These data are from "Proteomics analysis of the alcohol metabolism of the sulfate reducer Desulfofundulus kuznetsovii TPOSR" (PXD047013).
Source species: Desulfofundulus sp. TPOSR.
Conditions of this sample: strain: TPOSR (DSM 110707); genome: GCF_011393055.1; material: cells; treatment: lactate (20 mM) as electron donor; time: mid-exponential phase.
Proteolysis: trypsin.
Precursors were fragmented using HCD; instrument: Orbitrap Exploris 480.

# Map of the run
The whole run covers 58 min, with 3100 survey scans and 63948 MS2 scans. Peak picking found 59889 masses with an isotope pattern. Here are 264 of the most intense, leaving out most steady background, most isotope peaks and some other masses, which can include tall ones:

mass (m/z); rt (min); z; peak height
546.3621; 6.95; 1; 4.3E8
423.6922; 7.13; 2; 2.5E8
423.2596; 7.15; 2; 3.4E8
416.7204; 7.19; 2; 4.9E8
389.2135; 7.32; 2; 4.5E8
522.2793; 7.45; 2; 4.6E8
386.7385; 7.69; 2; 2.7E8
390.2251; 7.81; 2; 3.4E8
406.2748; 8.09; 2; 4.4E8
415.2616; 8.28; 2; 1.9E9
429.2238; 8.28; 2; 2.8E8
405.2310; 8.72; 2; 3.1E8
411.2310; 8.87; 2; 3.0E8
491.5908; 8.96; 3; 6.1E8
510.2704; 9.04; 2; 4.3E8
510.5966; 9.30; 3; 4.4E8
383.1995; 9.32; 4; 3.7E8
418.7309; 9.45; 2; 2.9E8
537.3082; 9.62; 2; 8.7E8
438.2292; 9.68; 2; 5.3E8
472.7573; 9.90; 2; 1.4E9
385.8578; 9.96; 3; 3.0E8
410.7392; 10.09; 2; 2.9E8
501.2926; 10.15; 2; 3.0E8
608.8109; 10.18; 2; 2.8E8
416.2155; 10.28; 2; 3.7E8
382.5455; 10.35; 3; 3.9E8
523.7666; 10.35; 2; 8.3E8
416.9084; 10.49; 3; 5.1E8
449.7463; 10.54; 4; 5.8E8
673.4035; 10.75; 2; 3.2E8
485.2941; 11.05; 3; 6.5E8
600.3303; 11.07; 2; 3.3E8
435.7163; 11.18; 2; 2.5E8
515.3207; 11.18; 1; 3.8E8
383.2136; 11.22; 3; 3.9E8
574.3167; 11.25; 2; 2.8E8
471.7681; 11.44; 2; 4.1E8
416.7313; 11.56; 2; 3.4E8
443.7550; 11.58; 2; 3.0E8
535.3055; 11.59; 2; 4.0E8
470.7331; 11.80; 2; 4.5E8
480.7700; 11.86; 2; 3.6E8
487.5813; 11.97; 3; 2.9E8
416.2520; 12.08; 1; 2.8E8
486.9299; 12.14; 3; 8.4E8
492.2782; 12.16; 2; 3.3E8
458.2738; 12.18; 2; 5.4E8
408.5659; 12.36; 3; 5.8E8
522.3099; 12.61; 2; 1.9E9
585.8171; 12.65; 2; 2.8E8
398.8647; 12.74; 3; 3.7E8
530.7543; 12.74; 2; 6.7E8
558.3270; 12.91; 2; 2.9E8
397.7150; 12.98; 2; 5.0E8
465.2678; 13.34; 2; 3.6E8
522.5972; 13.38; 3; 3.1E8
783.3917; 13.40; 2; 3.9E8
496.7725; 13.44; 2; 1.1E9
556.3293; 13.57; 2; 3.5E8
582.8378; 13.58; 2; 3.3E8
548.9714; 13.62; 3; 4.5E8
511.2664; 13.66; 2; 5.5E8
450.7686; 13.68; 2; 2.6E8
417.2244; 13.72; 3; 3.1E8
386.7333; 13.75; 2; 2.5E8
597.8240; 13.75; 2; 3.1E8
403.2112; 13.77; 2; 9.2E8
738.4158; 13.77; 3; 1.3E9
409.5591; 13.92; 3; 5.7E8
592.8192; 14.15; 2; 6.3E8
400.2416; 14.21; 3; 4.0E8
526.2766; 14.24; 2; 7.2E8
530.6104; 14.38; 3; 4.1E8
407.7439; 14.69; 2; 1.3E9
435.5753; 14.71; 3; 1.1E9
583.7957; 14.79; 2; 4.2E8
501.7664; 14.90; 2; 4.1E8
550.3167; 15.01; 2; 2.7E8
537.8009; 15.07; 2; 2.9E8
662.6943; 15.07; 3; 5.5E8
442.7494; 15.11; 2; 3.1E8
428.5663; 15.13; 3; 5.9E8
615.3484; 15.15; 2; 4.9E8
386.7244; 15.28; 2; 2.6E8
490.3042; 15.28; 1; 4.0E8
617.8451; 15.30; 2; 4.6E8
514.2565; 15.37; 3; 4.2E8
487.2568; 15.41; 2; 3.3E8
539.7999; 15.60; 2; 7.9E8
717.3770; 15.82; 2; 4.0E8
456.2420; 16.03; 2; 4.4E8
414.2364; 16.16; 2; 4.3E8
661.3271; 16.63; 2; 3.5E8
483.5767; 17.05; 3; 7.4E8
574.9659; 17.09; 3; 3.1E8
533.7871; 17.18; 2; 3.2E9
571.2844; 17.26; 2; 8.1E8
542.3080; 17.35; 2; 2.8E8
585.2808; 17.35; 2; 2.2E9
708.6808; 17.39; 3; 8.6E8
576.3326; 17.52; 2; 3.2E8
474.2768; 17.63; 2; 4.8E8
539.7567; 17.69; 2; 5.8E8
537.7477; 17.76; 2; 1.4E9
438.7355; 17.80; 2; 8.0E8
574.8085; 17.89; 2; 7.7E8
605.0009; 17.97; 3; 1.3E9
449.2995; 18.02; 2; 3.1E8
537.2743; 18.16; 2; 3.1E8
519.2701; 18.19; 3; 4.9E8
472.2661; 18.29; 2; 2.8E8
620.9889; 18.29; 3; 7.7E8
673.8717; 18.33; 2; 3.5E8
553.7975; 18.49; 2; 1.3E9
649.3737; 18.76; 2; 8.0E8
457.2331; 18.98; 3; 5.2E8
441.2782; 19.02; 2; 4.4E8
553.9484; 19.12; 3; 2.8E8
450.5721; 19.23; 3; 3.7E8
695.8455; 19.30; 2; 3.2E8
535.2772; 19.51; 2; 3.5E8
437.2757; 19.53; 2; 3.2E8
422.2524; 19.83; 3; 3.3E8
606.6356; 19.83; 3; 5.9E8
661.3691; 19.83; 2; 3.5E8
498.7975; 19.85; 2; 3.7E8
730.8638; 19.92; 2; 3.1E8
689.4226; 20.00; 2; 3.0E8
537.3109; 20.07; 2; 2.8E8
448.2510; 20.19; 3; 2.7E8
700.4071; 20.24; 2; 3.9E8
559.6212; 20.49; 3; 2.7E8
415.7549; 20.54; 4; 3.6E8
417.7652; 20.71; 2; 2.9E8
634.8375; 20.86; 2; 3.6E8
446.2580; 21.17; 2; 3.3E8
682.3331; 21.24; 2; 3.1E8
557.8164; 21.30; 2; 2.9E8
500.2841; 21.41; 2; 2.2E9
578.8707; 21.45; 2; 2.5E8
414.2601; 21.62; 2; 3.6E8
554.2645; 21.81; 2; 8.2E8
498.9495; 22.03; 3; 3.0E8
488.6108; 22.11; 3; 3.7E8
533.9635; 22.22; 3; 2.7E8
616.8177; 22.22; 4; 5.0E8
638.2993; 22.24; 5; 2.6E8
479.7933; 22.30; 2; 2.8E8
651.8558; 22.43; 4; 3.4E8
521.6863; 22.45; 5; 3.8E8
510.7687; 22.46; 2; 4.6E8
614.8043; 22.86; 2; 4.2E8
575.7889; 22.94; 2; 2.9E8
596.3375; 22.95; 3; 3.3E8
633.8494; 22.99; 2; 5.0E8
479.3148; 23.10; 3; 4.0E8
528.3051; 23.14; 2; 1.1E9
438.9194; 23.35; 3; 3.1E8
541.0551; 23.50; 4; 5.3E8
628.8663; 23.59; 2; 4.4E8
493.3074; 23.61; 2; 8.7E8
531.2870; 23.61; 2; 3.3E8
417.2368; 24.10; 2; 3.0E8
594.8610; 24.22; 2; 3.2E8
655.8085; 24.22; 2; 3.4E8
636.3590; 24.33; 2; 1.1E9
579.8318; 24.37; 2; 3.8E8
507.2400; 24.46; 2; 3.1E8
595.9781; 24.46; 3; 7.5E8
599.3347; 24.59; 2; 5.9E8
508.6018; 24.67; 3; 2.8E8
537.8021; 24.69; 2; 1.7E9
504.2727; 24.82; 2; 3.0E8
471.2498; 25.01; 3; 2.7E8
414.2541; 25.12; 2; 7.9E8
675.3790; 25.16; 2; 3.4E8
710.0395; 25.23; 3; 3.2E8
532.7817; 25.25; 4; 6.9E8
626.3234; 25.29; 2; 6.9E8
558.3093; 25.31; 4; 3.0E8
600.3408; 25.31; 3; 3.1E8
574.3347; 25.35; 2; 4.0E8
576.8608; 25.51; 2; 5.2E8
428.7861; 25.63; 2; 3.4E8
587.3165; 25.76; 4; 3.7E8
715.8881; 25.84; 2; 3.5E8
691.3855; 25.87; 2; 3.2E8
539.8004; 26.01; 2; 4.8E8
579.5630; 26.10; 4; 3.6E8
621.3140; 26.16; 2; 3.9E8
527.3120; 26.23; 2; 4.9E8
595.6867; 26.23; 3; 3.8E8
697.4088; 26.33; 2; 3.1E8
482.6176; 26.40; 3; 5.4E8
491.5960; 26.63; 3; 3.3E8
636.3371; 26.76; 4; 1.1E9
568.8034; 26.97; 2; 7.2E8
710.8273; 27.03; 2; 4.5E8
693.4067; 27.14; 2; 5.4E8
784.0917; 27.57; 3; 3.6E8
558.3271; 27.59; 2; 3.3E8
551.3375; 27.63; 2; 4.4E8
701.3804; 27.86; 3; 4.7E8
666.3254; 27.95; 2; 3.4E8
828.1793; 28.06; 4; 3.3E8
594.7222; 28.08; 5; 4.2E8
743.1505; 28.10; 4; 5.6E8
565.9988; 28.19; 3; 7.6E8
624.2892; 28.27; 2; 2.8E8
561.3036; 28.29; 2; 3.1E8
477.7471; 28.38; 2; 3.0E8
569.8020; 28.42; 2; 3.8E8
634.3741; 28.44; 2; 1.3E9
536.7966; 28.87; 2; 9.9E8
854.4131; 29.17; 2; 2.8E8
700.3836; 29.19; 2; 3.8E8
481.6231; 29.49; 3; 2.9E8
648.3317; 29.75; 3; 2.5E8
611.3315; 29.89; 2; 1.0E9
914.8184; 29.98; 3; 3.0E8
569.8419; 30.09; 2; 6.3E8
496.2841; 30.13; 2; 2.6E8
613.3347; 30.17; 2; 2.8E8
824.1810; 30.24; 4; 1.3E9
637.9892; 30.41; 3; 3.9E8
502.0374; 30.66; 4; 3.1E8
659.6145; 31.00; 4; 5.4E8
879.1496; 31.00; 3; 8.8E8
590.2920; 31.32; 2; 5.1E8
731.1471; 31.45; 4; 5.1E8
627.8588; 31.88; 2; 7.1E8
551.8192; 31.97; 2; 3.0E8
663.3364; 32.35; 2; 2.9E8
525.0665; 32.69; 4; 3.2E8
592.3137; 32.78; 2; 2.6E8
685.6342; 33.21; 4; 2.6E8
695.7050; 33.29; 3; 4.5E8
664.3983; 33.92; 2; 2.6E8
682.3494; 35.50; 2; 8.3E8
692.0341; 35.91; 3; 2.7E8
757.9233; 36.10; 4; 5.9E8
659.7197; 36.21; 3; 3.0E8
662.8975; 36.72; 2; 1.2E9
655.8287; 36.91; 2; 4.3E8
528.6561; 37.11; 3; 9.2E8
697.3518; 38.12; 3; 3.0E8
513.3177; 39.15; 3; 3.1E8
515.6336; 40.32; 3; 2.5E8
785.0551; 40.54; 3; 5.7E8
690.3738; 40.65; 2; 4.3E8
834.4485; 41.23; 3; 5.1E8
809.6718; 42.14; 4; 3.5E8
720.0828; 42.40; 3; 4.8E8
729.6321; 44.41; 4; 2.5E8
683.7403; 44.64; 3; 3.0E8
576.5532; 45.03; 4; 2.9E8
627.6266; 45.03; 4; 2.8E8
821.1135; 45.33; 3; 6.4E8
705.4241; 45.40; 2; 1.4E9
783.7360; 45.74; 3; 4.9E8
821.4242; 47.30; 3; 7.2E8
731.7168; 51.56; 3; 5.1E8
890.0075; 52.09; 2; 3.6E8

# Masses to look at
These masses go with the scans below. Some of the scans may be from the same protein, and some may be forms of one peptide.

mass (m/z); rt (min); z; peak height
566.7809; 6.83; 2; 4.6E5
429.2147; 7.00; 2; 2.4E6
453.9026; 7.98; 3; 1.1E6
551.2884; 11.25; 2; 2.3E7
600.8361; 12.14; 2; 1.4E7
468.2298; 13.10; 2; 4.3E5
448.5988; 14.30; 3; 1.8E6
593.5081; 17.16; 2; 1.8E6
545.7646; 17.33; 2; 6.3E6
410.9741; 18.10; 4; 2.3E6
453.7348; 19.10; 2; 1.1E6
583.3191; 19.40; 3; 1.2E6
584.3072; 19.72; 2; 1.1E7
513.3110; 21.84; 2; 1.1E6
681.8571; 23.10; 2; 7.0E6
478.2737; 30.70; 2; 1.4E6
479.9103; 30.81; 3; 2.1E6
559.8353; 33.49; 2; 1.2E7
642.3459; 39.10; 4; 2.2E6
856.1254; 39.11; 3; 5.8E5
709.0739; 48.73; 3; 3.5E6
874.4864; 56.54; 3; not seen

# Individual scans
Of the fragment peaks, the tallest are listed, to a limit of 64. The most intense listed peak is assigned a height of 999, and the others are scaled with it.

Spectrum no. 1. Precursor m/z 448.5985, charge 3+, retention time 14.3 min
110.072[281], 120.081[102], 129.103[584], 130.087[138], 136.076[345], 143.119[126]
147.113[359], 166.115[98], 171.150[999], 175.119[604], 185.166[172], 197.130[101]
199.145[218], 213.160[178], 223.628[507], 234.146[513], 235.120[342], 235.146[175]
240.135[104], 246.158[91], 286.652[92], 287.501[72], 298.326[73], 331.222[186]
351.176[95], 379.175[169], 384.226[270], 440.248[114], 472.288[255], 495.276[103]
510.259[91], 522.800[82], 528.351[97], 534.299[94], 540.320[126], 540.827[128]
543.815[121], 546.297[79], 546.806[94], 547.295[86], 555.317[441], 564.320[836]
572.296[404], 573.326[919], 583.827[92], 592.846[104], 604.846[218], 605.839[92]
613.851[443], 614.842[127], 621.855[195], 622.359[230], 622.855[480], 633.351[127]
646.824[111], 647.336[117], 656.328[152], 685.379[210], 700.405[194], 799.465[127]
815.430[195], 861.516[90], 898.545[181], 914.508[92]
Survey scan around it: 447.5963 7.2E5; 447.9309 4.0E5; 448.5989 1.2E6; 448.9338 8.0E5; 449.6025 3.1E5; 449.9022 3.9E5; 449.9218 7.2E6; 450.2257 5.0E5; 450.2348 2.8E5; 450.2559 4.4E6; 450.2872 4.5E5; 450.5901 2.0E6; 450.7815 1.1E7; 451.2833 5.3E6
What each peak is:
* 166.115 = y_2²⁺
* 171.150 = a_2
* 175.119 = y_1
* 199.145 = b_2
* 223.628 = y_3²⁺
* 331.222 = y_2
* 472.288 = internal TTIR
* 522.800 = y_8²⁺
* 564.320 = y_9-H2O²⁺
* 573.326 = y_9²⁺
* 613.851 = y_10-H2O²⁺
* 622.855 = y_10²⁺
* 898.545 = b_8
Peptide candidates:
1. VVTTIRIDDRR: almost certain

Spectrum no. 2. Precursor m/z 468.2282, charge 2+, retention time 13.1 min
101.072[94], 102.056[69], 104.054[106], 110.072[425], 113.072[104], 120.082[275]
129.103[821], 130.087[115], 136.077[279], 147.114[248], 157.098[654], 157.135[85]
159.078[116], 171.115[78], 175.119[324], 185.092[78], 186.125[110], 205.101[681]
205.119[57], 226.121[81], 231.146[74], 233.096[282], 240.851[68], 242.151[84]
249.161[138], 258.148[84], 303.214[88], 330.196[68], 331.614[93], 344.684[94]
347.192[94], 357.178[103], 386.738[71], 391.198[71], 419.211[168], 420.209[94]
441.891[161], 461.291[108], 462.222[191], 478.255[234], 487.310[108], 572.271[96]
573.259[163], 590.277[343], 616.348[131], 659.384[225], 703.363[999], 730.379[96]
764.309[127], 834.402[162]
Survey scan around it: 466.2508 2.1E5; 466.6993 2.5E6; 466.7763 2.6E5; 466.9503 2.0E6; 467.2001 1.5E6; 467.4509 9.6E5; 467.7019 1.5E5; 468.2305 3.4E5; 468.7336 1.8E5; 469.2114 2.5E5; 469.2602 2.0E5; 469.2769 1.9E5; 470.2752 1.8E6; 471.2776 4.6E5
What each peak is:
* 101.072 = imm(Q)
* 102.056 = imm(E)
* 104.054 = imm(M)
* 129.103 = y_1-H2O
* 130.087 = y_1-NH3
* 147.114 = y_1
* 205.101 = a_2
* 233.096 = b_2
* 258.148 = y_2-H2O
* 347.192 = y_3
* 357.178 = internal IQD
* 462.222 = y_4
* 572.271 = y_5-H2O
* 573.259 = y_5-NH3
* 590.277 = y_5
* 703.363 = y_6
* 834.402 = y_7
Peptide candidates:
1. TMIQDAEK: highly likely

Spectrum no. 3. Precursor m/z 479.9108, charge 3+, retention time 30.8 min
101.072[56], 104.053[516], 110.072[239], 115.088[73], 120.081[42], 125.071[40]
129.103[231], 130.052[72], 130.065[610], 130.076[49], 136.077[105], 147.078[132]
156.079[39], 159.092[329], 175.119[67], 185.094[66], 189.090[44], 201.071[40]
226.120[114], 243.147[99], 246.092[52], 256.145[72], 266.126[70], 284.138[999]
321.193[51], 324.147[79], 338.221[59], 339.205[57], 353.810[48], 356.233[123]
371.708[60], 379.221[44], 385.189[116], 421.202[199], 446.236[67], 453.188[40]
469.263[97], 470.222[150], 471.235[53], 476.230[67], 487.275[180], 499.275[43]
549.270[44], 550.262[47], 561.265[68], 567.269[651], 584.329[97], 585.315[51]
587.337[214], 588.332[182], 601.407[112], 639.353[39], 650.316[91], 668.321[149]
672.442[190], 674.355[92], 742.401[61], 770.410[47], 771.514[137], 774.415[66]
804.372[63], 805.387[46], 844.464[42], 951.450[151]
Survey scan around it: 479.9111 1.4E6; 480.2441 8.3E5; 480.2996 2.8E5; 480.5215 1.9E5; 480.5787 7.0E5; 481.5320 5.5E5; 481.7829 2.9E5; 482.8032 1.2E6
What each peak is:
* 101.072 = imm(Q)
* 104.053 = imm(M)
* 110.072 = imm(H)
* 130.052 = y_1-NH3
* 147.078 = y_1
* 159.092 = imm(W)
* 243.147 = internal NK
* 246.092 = b_2
* 266.126 = y_2-H2O
* 284.138 = y_2
* 324.147 = internal WH
* 356.233 = internal NKL
* 385.189 = internal PWT
* 421.202 = internal PWH
* 453.188 = y_3-NH3
* 469.263 = b_4-H2O
* 470.222 = y_3
* 476.230 = y_7²⁺
* 487.275 = b_4
* 567.269 = y_4
* 584.329 = b_5
* 650.316 = y_5-H2O
* 668.321 = y_5
* 770.410 = b_6
* 805.387 = internal PWTPWH
* 951.450 = y_7
Peptide candidates:
1. MNKLPWTPWHQ: almost certain

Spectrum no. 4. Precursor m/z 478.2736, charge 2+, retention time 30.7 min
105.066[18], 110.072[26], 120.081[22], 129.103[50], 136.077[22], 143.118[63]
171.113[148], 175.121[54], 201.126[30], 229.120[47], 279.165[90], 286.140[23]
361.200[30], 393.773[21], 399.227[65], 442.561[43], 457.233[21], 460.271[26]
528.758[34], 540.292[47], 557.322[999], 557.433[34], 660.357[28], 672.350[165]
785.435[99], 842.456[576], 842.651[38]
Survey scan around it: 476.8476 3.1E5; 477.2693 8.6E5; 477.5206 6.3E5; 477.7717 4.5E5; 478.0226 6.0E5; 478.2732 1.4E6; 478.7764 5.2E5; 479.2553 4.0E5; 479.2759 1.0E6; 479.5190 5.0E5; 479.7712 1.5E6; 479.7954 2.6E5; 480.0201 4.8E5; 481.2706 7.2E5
What each peak is:
* 143.118 = a_2
* 171.113 = b_2
* 175.121 = y_1
* 201.126 = internal LD-CO
* 229.120 = internal LD
* 279.165 = y_4²⁺
* 286.140 = internal GLD
* 361.200 = y_2
* 399.227 = b_4
* 460.271 = y_3
* 540.292 = y_4-NH3
* 557.322 = y_4
* 672.350 = y_5
* 785.435 = y_6
* 842.456 = y_7
Peptide candidates:
1. IGLDPVWR: almost certain

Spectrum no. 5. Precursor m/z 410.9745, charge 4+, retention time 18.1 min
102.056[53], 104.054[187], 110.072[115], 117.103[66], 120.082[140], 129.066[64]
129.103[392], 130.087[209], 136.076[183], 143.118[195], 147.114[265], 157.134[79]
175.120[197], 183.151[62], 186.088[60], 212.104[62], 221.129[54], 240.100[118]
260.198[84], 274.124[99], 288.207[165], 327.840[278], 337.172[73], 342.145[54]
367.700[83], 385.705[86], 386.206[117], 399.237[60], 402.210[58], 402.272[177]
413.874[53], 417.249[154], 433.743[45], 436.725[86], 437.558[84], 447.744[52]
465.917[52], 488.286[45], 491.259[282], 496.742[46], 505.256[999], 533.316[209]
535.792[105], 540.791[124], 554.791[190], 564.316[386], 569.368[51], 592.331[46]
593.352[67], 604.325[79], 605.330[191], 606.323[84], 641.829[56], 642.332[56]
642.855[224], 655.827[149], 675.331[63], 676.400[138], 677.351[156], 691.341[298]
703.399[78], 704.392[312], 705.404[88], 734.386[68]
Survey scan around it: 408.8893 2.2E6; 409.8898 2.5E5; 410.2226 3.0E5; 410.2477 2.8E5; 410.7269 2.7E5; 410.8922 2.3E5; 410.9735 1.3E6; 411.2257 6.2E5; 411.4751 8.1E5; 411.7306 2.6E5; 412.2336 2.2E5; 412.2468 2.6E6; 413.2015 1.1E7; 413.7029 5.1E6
What each peak is:
* 102.056 = imm(E)
* 104.054 = imm(M)
* 110.072 = imm(H)
* 120.082 = imm(F)
* 129.103 = y_1-H2O
* 130.087 = y_1-NH3
* 147.114 = y_1
* 260.198 = y_2
* 274.124 = internal MAA
* 337.172 = b_8³⁺
* 402.272 = y_4
* 413.874 = b_10³⁺
* 436.725 = b_7²⁺
* 437.558 = b_11³⁺
* 496.742 = b_8-NH3²⁺
* 505.256 = b_8²⁺
* 533.316 = y_5
* 554.791 = b_9²⁺
* 655.827 = b_11²⁺
* 691.341 = b_12²⁺
Peptide candidates:
1. DREAFRPHVMAALK: almost certain

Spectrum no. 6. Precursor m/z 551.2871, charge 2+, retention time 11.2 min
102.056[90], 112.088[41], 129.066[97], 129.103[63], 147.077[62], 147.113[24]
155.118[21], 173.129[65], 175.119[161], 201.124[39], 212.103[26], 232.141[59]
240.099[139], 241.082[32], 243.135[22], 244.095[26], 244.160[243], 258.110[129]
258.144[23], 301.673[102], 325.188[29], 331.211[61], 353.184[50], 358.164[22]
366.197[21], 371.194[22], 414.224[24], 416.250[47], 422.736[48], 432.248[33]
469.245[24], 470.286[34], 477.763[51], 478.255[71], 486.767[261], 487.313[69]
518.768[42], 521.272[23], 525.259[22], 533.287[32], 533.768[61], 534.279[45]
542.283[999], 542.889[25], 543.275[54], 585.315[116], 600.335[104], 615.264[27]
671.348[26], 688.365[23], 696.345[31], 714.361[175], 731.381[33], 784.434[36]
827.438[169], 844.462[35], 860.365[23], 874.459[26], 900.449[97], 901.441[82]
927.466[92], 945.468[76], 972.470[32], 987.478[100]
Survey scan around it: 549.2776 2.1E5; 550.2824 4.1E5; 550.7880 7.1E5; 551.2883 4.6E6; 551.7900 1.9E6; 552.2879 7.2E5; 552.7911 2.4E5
What each peak is:
* 102.056 = a_1
* 112.088 = imm(R-NH3)
* 175.119 = y_1
* 232.141 = y_2
* 240.099 = b_2-H2O
* 241.082 = b_2-NH3
* 243.135 = internal LE
* 244.160 = y_4²⁺
* 258.110 = b_2
* 301.673 = y_5²⁺
* 331.211 = y_3
* 353.184 = b_3-H2O
* 358.164 = internal LED
* 366.197 = y_6²⁺
* 371.194 = b_3
* 414.224 = y_7-NH3²⁺
* 422.736 = y_7²⁺
* 470.286 = y_4-NH3
* 477.763 = y_8-H2O²⁺
* 478.255 = y_8-NH3²⁺
* 486.767 = y_8²⁺
* 487.313 = y_4
* 542.283 = precursor-H2O²⁺
* 585.315 = y_5-NH3
* 615.264 = b_5
* 714.361 = y_6-NH3
* 731.381 = y_6
* 827.438 = y_7-NH3
* 844.462 = y_7
* 927.466 = b_8
Peptide candidates:
1. EQLEDRVGR: almost certain
Looks chimeric with: LSGENPAGVEK [z=2] - y_1 147.113, b_2 201.124, b_3 258.144, y_4 432.248, y_6 600.335, y_9 900.449, y_10 987.478

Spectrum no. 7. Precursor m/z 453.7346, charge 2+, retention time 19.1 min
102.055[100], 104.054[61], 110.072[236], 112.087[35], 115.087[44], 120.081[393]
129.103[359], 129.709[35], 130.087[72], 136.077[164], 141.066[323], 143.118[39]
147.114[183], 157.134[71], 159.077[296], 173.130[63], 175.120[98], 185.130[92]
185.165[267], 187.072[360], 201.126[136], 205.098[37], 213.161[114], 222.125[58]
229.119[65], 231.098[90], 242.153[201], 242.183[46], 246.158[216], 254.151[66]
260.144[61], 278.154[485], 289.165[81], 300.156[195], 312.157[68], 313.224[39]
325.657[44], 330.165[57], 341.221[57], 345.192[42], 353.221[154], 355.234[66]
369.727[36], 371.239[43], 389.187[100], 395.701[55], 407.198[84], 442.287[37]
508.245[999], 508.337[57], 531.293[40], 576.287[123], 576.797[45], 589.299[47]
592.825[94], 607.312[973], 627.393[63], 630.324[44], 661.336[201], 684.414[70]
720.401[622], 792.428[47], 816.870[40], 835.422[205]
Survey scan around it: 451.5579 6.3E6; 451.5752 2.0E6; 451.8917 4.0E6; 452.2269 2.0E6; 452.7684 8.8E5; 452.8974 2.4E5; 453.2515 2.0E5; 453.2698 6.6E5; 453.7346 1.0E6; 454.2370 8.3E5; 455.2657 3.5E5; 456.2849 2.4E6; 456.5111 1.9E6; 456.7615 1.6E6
What each peak is:
* 102.055 = imm(E)
* 104.054 = imm(M)
* 129.103 = y_1-H2O
* 130.087 = y_1-NH3
* 147.114 = y_1
* 159.077 = a_2
* 173.130 = internal VT-CO
* 185.165 = internal LV-CO
* 187.072 = b_2
* 201.126 = internal VT
* 213.161 = internal LV
* 229.119 = internal DL
* 231.098 = internal TE
* 260.144 = y_2-H2O
* 278.154 = y_2
* 300.156 = b_3
* 312.157 = internal VTE-H2O
* 330.165 = internal VTE
* 389.187 = y_3-H2O
* 407.198 = y_3
* 508.245 = y_4
* 589.299 = y_5-H2O
* 607.312 = y_5
* 720.401 = y_6
* 835.422 = y_7
Peptide candidates:
1. ADLVTEMK: almost certain

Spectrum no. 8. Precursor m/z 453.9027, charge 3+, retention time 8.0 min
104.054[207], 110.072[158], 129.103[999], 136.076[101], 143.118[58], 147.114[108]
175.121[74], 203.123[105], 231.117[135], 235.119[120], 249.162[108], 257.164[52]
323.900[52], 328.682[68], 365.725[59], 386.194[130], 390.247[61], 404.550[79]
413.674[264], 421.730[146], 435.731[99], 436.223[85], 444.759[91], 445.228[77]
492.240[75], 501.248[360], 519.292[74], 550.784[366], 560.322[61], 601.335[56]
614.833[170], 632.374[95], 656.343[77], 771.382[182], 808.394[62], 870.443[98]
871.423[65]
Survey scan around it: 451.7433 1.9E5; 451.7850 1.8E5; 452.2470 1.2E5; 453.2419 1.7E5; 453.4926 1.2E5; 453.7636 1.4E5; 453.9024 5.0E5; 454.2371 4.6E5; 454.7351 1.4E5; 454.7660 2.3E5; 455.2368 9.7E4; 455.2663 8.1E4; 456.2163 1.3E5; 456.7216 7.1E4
What each peak is:
* 104.054 = imm(M)
* 110.072 = imm(H)
* 175.121 = y_1
* 203.123 = internal VM-CO
* 231.117 = internal VM
* 328.682 = y_5²⁺
* 386.194 = y_6²⁺
* 390.247 = y_3
* 435.731 = y_7²⁺
* 492.240 = y_8-H2O²⁺
* 501.248 = y_8²⁺
* 519.292 = y_4
* 550.784 = y_9²⁺
* 614.833 = y_10²⁺
* 656.343 = y_5
* 771.382 = y_6
* 870.443 = y_7
Peptide candidates:
1. MKVMVDHEKSR: almost certain

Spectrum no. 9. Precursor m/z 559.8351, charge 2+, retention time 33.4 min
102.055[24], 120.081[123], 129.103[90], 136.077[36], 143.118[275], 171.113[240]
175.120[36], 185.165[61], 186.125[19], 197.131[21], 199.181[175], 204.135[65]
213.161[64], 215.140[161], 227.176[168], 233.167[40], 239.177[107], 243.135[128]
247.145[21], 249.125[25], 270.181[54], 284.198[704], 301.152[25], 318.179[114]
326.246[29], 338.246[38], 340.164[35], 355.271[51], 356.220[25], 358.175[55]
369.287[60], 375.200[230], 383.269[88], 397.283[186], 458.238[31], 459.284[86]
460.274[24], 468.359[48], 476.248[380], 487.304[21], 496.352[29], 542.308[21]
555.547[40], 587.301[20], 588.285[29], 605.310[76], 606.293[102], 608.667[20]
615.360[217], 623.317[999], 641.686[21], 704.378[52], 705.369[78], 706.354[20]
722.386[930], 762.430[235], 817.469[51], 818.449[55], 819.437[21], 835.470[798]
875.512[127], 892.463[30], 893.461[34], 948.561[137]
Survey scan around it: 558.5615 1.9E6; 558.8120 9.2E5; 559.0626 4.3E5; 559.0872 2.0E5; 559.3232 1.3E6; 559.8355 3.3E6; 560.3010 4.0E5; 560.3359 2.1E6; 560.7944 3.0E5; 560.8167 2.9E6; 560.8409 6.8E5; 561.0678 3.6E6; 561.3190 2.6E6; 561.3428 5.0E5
What each peak is:
* 120.081 = imm(F)
* 129.103 = y_1-H2O
* 143.118 = a_2
* 171.113 = b_2
* 185.165 = internal LV-CO
* 186.125 = y_2-H2O
* 199.181 = internal LI-CO
* 204.135 = y_2
* 213.161 = internal LV
* 227.176 = internal LI
* 247.145 = internal VF
* 249.125 = internal FT
* 284.198 = b_3
* 301.152 = y_3-NH3
* 318.179 = y_3
* 326.246 = internal ILV
* 358.175 = y_4-NH3
* 369.287 = a_4
* 375.200 = y_4
* 397.283 = b_4
* 458.238 = y_5-H2O
* 468.359 = a_5
* 476.248 = y_5
* 496.352 = b_5
* 605.310 = y_6-H2O
* 606.293 = y_6-NH3
* 623.317 = y_6
* 704.378 = y_7-H2O
* 722.386 = y_7
* 818.449 = y_8-NH3
* 835.470 = y_8
* 948.561 = y_9
Peptide candidates:
1. GLILVFTGNGK: almost certain

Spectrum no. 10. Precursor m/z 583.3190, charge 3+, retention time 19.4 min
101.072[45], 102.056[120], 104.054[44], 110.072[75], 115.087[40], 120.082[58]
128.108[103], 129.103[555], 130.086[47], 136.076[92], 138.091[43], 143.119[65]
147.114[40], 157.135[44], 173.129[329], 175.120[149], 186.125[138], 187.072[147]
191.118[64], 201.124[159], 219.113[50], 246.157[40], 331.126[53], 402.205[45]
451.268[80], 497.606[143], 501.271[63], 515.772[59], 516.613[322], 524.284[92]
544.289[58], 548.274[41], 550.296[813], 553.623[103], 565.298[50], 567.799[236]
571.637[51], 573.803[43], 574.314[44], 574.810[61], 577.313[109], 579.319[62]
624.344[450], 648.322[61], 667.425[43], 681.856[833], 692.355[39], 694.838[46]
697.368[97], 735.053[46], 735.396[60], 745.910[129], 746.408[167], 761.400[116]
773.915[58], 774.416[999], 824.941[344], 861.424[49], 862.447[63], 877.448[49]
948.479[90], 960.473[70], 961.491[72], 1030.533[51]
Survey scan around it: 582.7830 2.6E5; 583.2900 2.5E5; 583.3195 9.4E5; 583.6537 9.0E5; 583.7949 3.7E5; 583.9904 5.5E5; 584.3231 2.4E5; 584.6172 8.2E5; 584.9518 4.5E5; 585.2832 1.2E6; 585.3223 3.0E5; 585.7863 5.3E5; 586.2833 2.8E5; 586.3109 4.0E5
What each peak is:
* 102.056 = imm(E)
* 136.076 = imm(Y)
* 173.129 = a_2
* 175.120 = y_1
* 186.125 = internal GK
* 201.124 = b_2
* 451.268 = y_3
* 497.606 = y_12³⁺
* 501.271 = b_5
* 515.772 = y_8-NH3²⁺
* 516.613 = y_13³⁺
* 524.284 = y_8²⁺
* 550.296 = y_14³⁺
* 567.799 = y_9²⁺
* 577.313 = precursor-H2O³⁺
* 624.344 = y_10²⁺
* 681.856 = y_11²⁺
* 697.368 = b_13-NH3²⁺
* 745.910 = y_12²⁺
* 746.408 = y_12²⁺+i
* 774.416 = y_13²⁺
* 824.941 = y_14²⁺
* 1030.533 = y_8-NH3
Peptide candidates:
1. VTGKDLSPVERDIYR: almost certain

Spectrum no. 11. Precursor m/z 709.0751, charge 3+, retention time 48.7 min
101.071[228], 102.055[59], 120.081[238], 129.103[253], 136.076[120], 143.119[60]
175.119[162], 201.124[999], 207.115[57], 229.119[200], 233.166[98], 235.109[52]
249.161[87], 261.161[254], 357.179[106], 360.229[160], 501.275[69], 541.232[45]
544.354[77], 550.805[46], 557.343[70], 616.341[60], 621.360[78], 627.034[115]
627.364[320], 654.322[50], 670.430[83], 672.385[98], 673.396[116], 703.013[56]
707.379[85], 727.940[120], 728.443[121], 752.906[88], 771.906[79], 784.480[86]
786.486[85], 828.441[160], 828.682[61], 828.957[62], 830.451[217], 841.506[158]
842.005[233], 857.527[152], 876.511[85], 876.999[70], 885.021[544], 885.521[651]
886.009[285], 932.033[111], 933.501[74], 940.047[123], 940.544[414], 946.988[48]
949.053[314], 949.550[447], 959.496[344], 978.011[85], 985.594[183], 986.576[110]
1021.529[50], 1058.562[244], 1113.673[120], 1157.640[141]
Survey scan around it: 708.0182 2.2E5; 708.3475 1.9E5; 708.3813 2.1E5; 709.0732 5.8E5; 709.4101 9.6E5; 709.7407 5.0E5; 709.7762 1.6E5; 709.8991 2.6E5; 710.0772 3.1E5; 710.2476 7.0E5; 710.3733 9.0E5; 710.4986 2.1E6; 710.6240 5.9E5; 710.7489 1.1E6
What each peak is:
* 101.071 = imm(Q)
* 102.055 = imm(E)
* 175.119 = y_1
* 201.124 = a_2
* 229.119 = b_2
* 357.179 = b_3
* 541.232 = b_5-NH3
* 544.354 = y_4
* 557.343 = y_9²⁺
* 654.322 = b_6-NH3
* 670.430 = y_11²⁺
* 673.396 = y_5
* 727.940 = y_12²⁺
* 728.443 = y_12²⁺+i
* 784.480 = y_13²⁺
* 786.486 = y_6
* 841.506 = y_14²⁺
* 842.005 = y_14²⁺+i
* 857.527 = y_7
* 876.511 = y_15-NH3²⁺
* 885.021 = y_15²⁺
* 885.521 = y_15²⁺+i
* 940.047 = y_16-H2O²⁺
* 940.544 = y_16-NH3²⁺
* 949.053 = y_16²⁺
* 949.550 = y_16²⁺+i
* 985.594 = y_8
* 1113.673 = y_9
Peptide candidates:
1. DIQSNLDLLKQALEQLKR: almost certain

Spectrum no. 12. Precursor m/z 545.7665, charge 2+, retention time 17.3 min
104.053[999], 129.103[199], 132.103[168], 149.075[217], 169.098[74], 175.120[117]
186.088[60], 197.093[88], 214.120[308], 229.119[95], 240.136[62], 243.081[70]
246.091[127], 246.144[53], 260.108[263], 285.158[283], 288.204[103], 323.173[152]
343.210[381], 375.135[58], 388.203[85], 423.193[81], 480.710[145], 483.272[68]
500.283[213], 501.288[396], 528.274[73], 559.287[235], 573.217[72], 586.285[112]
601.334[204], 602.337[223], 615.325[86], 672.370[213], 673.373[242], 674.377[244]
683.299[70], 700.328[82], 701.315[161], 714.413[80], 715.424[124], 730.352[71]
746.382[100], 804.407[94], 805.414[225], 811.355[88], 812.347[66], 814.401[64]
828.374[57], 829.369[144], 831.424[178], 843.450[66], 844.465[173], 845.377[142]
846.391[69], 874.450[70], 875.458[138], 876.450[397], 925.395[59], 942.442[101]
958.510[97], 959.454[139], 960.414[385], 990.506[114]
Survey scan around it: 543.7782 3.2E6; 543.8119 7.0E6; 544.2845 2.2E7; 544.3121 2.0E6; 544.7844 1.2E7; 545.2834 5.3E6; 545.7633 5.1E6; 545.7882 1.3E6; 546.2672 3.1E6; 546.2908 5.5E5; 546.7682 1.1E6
What each peak is:
* 104.053 = imm(M)
* 132.103 = y_1
* 229.119 = y_2-NH3
* 243.081 = b_2-NH3
* 246.144 = y_2
* 260.108 = b_2
* 388.203 = b_3
* 423.193 = b_7²⁺
* 483.272 = b_4-H2O
* 501.288 = b_4
* 573.217 = y_5-NH3
* 615.325 = b_5
* 730.352 = b_6
* 814.401 = y_7-NH3
* 831.424 = y_7
* 845.377 = b_7
* 942.442 = y_8-NH3
Peptide candidates:
1. MQKINDDNL: almost certain
Looks chimeric with: VNAMITDPAR [z=2] - y_1 175.120, b_2 214.120, b_3 285.158, y_3 343.210, y_5 559.287, y_6 672.370, y_8 874.450

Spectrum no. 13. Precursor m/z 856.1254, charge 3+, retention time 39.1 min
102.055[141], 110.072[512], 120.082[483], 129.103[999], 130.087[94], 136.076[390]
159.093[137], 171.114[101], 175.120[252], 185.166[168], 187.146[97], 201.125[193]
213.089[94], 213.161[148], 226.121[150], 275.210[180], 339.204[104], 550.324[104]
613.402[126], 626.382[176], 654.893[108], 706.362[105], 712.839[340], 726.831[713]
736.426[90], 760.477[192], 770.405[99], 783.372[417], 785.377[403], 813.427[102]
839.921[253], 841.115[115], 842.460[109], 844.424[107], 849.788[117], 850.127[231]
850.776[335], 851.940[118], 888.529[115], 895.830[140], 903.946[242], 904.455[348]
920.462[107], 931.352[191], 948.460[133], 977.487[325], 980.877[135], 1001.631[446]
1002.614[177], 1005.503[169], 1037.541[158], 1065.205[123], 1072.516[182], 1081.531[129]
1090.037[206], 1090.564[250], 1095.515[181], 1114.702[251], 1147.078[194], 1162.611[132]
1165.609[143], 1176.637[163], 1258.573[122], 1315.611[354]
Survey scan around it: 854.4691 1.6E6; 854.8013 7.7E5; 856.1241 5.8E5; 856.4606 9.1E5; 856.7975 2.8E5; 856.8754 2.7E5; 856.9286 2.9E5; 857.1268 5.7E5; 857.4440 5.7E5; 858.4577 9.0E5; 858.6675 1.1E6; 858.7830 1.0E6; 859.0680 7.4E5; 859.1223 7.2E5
What each peak is:
* 102.055 = a_1
* 110.072 = imm(H)
* 120.082 = imm(F)
* 129.103 = y_1-H2O
* 130.087 = y_1-NH3
* 136.076 = imm(Y)
* 226.121 = internal PQ
* 275.210 = y_2
* 339.204 = internal PQL
* 613.402 = y_5
* 626.382 = y_10²⁺
* 654.893 = y_11²⁺
* 726.831 = b_12²⁺
* 736.426 = y_12²⁺
* 760.477 = y_6
* 783.372 = b_13²⁺
* 785.377 = b_7
* 839.921 = b_14²⁺
* 850.127 = precursor-H2O³⁺
* 888.529 = y_7
* 903.946 = b_15²⁺
* 904.455 = b_15²⁺+i
* 948.460 = b_8
* 977.487 = b_16²⁺
* 1001.631 = y_8
* 1081.531 = b_18-NH3²⁺
* 1090.037 = b_18²⁺
* 1095.515 = b_9
* 1114.702 = y_9
* 1258.573 = b_10
* 1315.611 = b_11
Peptide candidates:
1. EADRVVDYFYGHILQFPQLKK: almost certain

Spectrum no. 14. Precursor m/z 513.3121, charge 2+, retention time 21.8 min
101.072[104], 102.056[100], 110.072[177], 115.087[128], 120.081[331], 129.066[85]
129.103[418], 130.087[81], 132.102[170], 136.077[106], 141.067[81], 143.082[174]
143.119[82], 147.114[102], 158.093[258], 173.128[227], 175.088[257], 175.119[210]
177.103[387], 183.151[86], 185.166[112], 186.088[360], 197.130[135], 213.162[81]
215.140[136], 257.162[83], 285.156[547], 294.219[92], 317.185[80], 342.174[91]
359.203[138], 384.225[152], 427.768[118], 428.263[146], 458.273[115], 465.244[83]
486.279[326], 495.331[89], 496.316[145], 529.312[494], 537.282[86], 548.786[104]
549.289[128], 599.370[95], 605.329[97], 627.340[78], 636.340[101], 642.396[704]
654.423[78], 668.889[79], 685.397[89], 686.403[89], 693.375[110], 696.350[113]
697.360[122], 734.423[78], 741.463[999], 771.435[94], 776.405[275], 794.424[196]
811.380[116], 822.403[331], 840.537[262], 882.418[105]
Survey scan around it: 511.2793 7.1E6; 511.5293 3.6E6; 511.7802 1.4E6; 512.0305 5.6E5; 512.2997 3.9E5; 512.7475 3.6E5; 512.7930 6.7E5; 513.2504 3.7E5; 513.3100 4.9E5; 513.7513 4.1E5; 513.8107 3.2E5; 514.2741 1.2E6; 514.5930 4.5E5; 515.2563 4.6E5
What each peak is:
* 158.093 = a_2
* 175.119 = y_1
* 186.088 = b_2
* 257.162 = a_3
* 285.156 = b_3
* 342.174 = y_3-NH3
* 359.203 = y_3
* 384.225 = b_4
* 458.273 = y_4
* 529.312 = y_5
* 642.396 = y_6
* 741.463 = y_7
* 840.537 = y_8
Peptide candidates:
1. NAVVLAVPSR: almost certain

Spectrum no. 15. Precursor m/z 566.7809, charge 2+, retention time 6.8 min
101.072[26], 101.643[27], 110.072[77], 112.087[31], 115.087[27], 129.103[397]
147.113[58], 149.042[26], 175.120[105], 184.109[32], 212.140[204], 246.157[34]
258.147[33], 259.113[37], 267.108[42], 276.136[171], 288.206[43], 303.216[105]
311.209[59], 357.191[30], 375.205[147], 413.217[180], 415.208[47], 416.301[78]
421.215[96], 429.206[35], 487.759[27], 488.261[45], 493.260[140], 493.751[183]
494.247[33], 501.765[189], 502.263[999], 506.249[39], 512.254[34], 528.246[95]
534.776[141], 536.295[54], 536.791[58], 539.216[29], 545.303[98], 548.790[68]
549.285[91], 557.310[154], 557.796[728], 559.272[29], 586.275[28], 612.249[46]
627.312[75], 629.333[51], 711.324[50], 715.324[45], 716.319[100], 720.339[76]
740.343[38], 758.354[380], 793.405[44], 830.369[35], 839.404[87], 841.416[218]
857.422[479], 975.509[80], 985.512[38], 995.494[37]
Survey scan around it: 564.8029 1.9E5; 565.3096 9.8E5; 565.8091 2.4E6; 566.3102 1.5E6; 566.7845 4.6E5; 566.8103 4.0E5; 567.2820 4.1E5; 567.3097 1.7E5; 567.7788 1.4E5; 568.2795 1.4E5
What each peak is:
* 110.072 = imm(H)
* 129.103 = y_1-H2O
* 147.113 = y_1
* 212.140 = b_2-CH4SO
* 258.147 = y_2-H2O
* 259.113 = b_2-NH3
* 276.136 = b_2
* 311.209 = b_3-CH4SO
* 357.191 = b_3-H2O
* 375.205 = b_3
* 413.217 = y_3
* 429.206 = b_7²⁺
* 493.260 = y_8²⁺
* 506.249 = b_4
* 528.246 = y_4
* 627.312 = y_5
* 720.339 = b_6
* 740.343 = y_6-H2O
* 758.354 = y_6
* 793.405 = b_7-CH4SO
* 839.404 = b_7-H2O
* 857.422 = y_7
* 985.512 = y_8
Peptide candidates:
1. M(+15.99)KVMVDHEK: almost certain

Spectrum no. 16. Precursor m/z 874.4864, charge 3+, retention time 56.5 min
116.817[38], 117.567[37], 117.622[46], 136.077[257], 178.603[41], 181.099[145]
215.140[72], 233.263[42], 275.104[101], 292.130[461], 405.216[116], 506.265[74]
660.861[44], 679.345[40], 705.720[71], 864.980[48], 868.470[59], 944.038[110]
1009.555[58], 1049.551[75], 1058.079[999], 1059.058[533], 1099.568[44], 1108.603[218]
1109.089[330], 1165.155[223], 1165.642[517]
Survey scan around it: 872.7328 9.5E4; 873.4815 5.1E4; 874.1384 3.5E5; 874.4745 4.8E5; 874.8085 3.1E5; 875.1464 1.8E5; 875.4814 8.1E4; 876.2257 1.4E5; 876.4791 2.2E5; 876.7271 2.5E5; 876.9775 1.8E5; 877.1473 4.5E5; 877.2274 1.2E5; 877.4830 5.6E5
What each peak is:
* 136.077 = imm(Y)
* 215.140 = internal LT
* 275.104 = b_2-NH3
* 292.130 = b_2
* 405.216 = b_3
* 506.265 = b_4
* 868.470 = precursor-NH3³⁺
* 944.038 = y_17²⁺
* 1009.555 = y_18²⁺
* 1058.079 = y_19²⁺
* 1108.603 = y_20²⁺
* 1165.155 = y_21²⁺
Peptide candidates:
1. YQLTPMGTIIEGDLDFILAVVRR with an M+1 precursor: about even

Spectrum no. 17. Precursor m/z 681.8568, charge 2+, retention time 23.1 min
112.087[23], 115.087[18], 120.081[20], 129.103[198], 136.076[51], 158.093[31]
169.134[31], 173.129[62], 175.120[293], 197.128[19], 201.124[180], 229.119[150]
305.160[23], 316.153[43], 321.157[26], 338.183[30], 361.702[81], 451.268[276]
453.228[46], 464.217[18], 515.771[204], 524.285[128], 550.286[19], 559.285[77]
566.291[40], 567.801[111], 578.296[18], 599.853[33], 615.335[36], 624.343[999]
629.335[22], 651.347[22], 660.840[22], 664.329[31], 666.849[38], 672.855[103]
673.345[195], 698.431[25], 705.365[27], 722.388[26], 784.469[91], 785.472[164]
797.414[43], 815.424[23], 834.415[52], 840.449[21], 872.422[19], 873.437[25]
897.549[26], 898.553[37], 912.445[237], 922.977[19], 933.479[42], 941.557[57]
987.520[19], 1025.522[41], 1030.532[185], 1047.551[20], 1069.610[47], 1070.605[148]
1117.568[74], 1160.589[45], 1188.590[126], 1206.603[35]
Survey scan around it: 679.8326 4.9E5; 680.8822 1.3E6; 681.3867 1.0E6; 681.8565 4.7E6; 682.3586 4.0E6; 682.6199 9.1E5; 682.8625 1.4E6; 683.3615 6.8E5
Relative to scan 10, this peptide measures about 385.24 Da lighter. The peaks in common include that scan's y_1, y_3, y_8²⁺, y_9²⁺ and y_10²⁺.
What each peak is:
* 112.087 = imm(R-NH3)
* 136.076 = imm(Y)
* 158.093 = y_1-NH3
* 169.134 = internal PV-CO
* 175.120 = y_1
* 197.128 = internal PV
* 201.124 = a_2
* 229.119 = b_2
* 316.153 = b_3
* 321.157 = y_2-NH3
* 338.183 = y_2
* 361.702 = y_5²⁺
* 451.268 = y_3
* 515.771 = y_8-NH3²⁺
* 524.285 = y_8²⁺
* 559.285 = y_9-NH3²⁺
* 566.291 = y_4
* 567.801 = y_9²⁺
* 615.335 = y_10-H2O²⁺
* 624.343 = y_10²⁺
* 672.855 = precursor-H2O²⁺
* 673.345 = precursor-NH3²⁺
* 705.365 = y_5-NH3
* 722.388 = y_5
* 797.414 = b_7
* 834.415 = y_6-NH3
* 912.445 = b_8
* 933.479 = y_7-NH3
* 1025.522 = b_9
* 1030.532 = y_8-NH3
* 1047.551 = y_8
* 1117.568 = y_9-NH3
* 1188.590 = b_10
Peptide candidates:
1. DLSPVERDIYR: almost certain

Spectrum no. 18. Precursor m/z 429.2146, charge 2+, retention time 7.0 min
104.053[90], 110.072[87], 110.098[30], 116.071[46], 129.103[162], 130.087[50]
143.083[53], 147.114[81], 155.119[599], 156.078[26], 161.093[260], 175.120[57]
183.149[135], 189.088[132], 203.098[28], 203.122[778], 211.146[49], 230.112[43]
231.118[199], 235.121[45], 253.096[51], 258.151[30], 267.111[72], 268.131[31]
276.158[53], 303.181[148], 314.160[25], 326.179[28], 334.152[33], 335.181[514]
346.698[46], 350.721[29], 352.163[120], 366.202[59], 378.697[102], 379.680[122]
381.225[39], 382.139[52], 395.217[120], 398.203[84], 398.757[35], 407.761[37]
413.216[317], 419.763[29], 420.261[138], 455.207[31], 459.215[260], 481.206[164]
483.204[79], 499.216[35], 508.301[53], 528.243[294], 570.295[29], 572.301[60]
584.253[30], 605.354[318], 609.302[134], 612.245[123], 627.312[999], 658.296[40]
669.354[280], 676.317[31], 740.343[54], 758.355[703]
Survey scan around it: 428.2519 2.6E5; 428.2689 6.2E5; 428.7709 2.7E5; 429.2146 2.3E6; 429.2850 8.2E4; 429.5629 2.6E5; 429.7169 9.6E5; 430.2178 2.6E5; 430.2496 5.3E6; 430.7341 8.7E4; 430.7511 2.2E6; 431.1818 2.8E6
Relative to scan 15, this peptide measures about 275.13 Da lighter. Recurring here: scan 15's y_1, y_3, y_4, y_5 and y_6. Moved by the same mass: that scan's b_4 to 231.118 (b_2 here).
What each peak is:
* 104.053 = imm(M)
* 110.072 = imm(H)
* 129.103 = y_1-H2O
* 130.087 = y_1-NH3
* 147.114 = y_1
* 203.122 = a_2
* 231.118 = b_2
* 253.096 = internal DH
* 267.111 = internal HE
* 276.158 = y_2
* 314.160 = y_5²⁺
* 352.163 = internal VDH
* 379.680 = y_6²⁺
* 382.139 = internal DHE
* 413.216 = y_3
* 481.206 = internal VDHE
* 483.204 = internal MVDH
* 528.243 = y_4
* 609.302 = y_5-H2O
* 627.312 = y_5
* 740.343 = y_6-H2O
* 758.355 = y_6
Peptide candidates:
1. VMVDHEK: highly likely

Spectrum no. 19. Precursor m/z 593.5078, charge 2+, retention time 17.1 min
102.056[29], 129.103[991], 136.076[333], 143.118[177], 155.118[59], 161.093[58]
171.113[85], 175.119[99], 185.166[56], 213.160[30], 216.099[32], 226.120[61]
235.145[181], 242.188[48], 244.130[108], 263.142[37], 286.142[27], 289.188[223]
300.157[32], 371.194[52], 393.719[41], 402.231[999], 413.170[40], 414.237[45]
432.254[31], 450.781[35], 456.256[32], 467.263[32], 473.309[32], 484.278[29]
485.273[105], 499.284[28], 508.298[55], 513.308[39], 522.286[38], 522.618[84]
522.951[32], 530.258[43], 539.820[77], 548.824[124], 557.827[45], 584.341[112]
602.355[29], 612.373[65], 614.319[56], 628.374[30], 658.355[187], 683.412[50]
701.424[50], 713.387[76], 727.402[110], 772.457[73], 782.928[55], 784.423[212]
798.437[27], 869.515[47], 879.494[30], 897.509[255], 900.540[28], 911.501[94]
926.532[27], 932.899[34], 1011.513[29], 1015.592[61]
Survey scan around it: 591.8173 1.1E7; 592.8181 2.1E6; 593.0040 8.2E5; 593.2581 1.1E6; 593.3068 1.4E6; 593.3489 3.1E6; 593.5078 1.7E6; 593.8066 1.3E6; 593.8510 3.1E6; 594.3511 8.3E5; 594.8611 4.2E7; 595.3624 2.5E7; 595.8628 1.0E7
What each peak is: no assignments
Peptide candidates: no peptide assigned

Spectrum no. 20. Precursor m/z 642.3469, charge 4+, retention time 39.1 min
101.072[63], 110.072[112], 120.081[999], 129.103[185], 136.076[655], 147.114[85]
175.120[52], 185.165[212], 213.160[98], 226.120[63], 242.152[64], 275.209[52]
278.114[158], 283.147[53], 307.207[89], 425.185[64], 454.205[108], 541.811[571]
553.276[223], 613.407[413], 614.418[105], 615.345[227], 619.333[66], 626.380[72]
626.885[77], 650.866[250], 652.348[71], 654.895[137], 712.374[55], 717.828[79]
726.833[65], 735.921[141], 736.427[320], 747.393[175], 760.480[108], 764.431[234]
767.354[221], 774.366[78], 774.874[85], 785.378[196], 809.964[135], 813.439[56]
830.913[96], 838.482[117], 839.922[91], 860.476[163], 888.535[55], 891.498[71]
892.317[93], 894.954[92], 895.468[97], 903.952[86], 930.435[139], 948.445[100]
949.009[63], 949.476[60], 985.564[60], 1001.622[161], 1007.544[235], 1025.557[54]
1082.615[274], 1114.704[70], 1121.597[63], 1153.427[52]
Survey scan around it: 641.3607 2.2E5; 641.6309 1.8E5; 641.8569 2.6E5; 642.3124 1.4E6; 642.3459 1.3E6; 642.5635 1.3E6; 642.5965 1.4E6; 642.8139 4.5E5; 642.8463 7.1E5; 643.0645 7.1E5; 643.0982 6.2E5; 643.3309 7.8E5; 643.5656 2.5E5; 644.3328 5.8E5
The same neutral mass as scan 13, in a different charge state and at about the same time. Shared peaks include scan 13's y_5, y_6, y_7, y_8, y_9, y_10²⁺, y_11²⁺ and y_12²⁺.
What each peak is:
* 101.072 = imm(Q)
* 110.072 = imm(H)
* 120.081 = imm(F)
* 129.103 = y_1-H2O
* 136.076 = imm(Y)
* 147.114 = y_1
* 226.120 = internal PQ
* 242.152 = internal LQ
* 275.209 = y_2
* 307.207 = y_5²⁺
* 454.205 = b_4-H2O
* 553.276 = b_5-H2O
* 613.407 = y_5
* 626.380 = y_10²⁺
* 626.885 = y_10²⁺+i
* 652.348 = b_6-H2O
* 654.895 = y_11²⁺
* 717.828 = b_12-H2O²⁺
* 726.833 = b_12²⁺
* 736.427 = y_12²⁺
* 760.480 = y_6
* 774.366 = b_13-H2O²⁺
* 774.874 = b_13-NH3²⁺
* 785.378 = b_7
* 809.964 = y_13²⁺
* 830.913 = b_14-H2O²⁺
* 839.922 = b_14²⁺
* 888.535 = y_7
* 891.498 = y_14²⁺
* 894.954 = b_15-H2O²⁺
* 903.952 = b_15²⁺
* 930.435 = b_8-H2O
* 948.445 = b_8
* 949.009 = y_15²⁺
* 1001.622 = y_8
* 1114.704 = y_9
Peptide candidates:
1. EADRVVDYFYGHILQFPQLKK: almost certain

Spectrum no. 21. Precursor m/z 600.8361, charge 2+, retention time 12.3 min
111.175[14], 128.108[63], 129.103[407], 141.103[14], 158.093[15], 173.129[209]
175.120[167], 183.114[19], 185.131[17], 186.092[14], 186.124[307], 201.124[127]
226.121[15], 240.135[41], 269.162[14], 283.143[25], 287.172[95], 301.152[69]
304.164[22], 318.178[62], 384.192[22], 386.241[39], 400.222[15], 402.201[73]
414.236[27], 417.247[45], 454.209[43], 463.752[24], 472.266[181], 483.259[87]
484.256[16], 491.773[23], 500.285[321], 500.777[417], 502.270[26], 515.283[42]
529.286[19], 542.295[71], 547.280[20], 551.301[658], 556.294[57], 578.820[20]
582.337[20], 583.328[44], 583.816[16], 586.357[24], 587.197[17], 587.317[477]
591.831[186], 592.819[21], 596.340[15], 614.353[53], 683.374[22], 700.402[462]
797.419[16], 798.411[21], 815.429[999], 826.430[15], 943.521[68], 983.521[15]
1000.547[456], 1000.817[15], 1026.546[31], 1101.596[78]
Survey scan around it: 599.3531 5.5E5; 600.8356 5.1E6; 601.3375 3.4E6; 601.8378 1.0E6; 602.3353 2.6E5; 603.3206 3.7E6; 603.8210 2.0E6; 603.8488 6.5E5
Compared with scan 10, the neutral mass is about 547.28 Da lighter. Recurring here: scan 10's b_2 and y_1. Moved by the same mass, divided by the ion's charge: scan 10's y_12²⁺ to 472.266 (y_8²⁺ here), y_13²⁺ to 500.777 (y_9²⁺ here), y_14²⁺ to 551.301 (y_10²⁺ here).
What each peak is:
* 158.093 = y_1-NH3
* 173.129 = a_2
* 175.120 = y_1
* 183.114 = b_2-H2O
* 186.124 = internal GK
* 201.124 = b_2
* 240.135 = b_3-H2O
* 269.162 = internal TGK-H2O
* 287.172 = internal TGK
* 301.152 = internal GKD
* 304.164 = y_2
* 386.241 = b_4
* 402.201 = internal TGKD
* 414.236 = internal GKDL
* 463.752 = y_8-NH3²⁺
* 472.266 = y_8²⁺
* 483.259 = b_5-H2O
* 491.773 = y_9-H2O²⁺
* 500.285 = y_4
* 500.777 = y_9²⁺
* 542.295 = y_10-H2O²⁺
* 551.301 = y_10²⁺
* 586.357 = a_6
* 587.317 = y_5
* 591.831 = precursor-H2O²⁺
* 596.340 = b_6-H2O
* 614.353 = b_6
* 683.374 = b_7-H2O
* 700.402 = y_6
* 797.419 = y_7-H2O
* 815.429 = y_7
* 943.521 = y_8
* 983.521 = y_9-NH3
* 1000.547 = y_9
* 1026.546 = b_10
* 1101.596 = y_10
Peptide candidates:
1. VTGKDLSPVER: almost certain

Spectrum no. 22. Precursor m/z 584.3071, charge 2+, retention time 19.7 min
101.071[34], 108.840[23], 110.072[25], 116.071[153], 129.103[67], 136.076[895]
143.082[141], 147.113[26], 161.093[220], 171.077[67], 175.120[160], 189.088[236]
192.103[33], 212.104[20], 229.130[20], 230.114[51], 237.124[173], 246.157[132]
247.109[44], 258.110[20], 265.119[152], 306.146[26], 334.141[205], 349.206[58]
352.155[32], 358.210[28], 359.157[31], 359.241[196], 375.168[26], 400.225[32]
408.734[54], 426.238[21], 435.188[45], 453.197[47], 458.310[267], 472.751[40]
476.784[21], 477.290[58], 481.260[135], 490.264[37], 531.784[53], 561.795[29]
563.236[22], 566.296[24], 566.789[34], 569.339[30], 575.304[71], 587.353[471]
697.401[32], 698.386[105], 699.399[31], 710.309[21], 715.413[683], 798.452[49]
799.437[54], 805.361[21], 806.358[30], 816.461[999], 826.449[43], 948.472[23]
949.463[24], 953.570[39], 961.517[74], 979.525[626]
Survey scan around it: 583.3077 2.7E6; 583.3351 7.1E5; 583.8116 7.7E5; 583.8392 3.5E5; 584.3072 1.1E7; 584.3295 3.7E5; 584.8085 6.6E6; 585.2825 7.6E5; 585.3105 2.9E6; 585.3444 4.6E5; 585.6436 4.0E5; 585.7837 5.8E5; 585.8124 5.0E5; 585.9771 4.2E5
What each peak is: no assignments
Peptide candidates: no confident match

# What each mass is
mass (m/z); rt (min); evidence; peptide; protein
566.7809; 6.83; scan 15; M(+15.99)KVMVDHEK; Methyl-accepting chemotaxis protein (MCP) signalling domain-containing protein (A0A1M6AJB6)
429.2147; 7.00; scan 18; VMVDHEK; Methyl-accepting chemotaxis protein (MCP) signalling domain-containing protein (A0A1M6AJB6)
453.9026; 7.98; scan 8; MKVMVDHEKSR; Methyl-accepting chemotaxis protein (MCP) signalling domain-containing protein (A0A1M6AJB6)
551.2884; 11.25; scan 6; EQLEDRVGR; mcsB
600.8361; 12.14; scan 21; VTGKDLSPVER; mcsB
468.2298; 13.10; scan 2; TMIQDAEK; Exopolysaccharide biosynthesis polyprenyl glycosylphosphotransferase (A0A1M6FS87)
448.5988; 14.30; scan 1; VVTTIRIDDRR; Uncharacterized protein, MTH1187 family (A0A1M6ACI9)
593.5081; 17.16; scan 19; unlabelled; -
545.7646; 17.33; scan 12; MQKINDDNL; Methyl-accepting chemotaxis protein (MCP) signalling domain-containing protein (A0A1M6AJB6)
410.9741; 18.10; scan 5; DREAFRPHVMAALK; DUF499 domain-containing protein (A0A6N7ISI3)
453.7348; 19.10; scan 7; ADLVTEMK; Cob(I)alamin adenosyltransferase (A0A1M6HV51)
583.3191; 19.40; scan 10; VTGKDLSPVERDIYR; mcsB
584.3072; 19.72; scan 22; unlabelled; -
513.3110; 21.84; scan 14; NAVVLAVPSR; DUF499 domain-containing protein (A0A6N7ISI3)
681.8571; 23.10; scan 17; DLSPVERDIYR; mcsB
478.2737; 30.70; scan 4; IGLDPVWR; DUF499 domain-containing protein (A0A6N7ISI3)
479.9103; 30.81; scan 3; MNKLPWTPWHQ; DUF499 domain-containing protein (A0A6N7ISI3)
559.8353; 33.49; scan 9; GLILVFTGNGK; Cob(I)alamin adenosyltransferase (A0A1M6HV51)
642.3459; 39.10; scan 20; EADRVVDYFYGHILQFPQLKK; Methyl-accepting chemotaxis protein (MCP) signalling domain-containing protein (A0A1M6AJB6)
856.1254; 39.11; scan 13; EADRVVDYFYGHILQFPQLKK; Methyl-accepting chemotaxis protein (MCP) signalling domain-containing protein (A0A1M6AJB6)
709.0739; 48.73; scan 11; DIQSNLDLLKQALEQLKR; Flagellar Assembly Protein A N-terminal region domain-containing protein (A0A1M6EZ79)
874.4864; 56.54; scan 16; YQLTPMGTIIEGDLDFILAVVRR with an M+1 precursor (uncertain); Uncharacterized protein, MTH1187 family (A0A1M6ACI9), if the peptide is right

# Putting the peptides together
- Scans 3, 4, 5 and 14: 4 peptides of DUF499 domain-containing protein (GFC01_12375, A0A6N7ISI3, Desulfofundulus thermobenzoicus). These scans cover residues 1-11, 223-230, 311-324 and 633-642 of its 1104 residues.
- Scans 6, 10, 17 and 21: 4 peptides of Protein-arginine kinase (mcsB, A0A1M6JZ25, Desulfofundulus thermosubterraneus). These scans cover residues 266-274 and 329-343 of its 357 residues.
- Scans 7 and 9: 2 peptides of Cob(I)alamin adenosyltransferase (SAMN02745219_02116, A0A1M6HV51, Desulfofundulus thermosubterraneus). These scans cover residues 6-16 and 152-159 of its 177 residues.
- Scans 8, 12, 13, 15, 18 and 20: 5 peptides of Methyl-accepting chemotaxis protein (MCP) signalling domain-containing protein (SAMN02745219_00169, A0A1M6AJB6, Desulfofundulus thermosubterraneus). These scans cover residues 1-11, 38-58 and 243-251 of its 251 residues.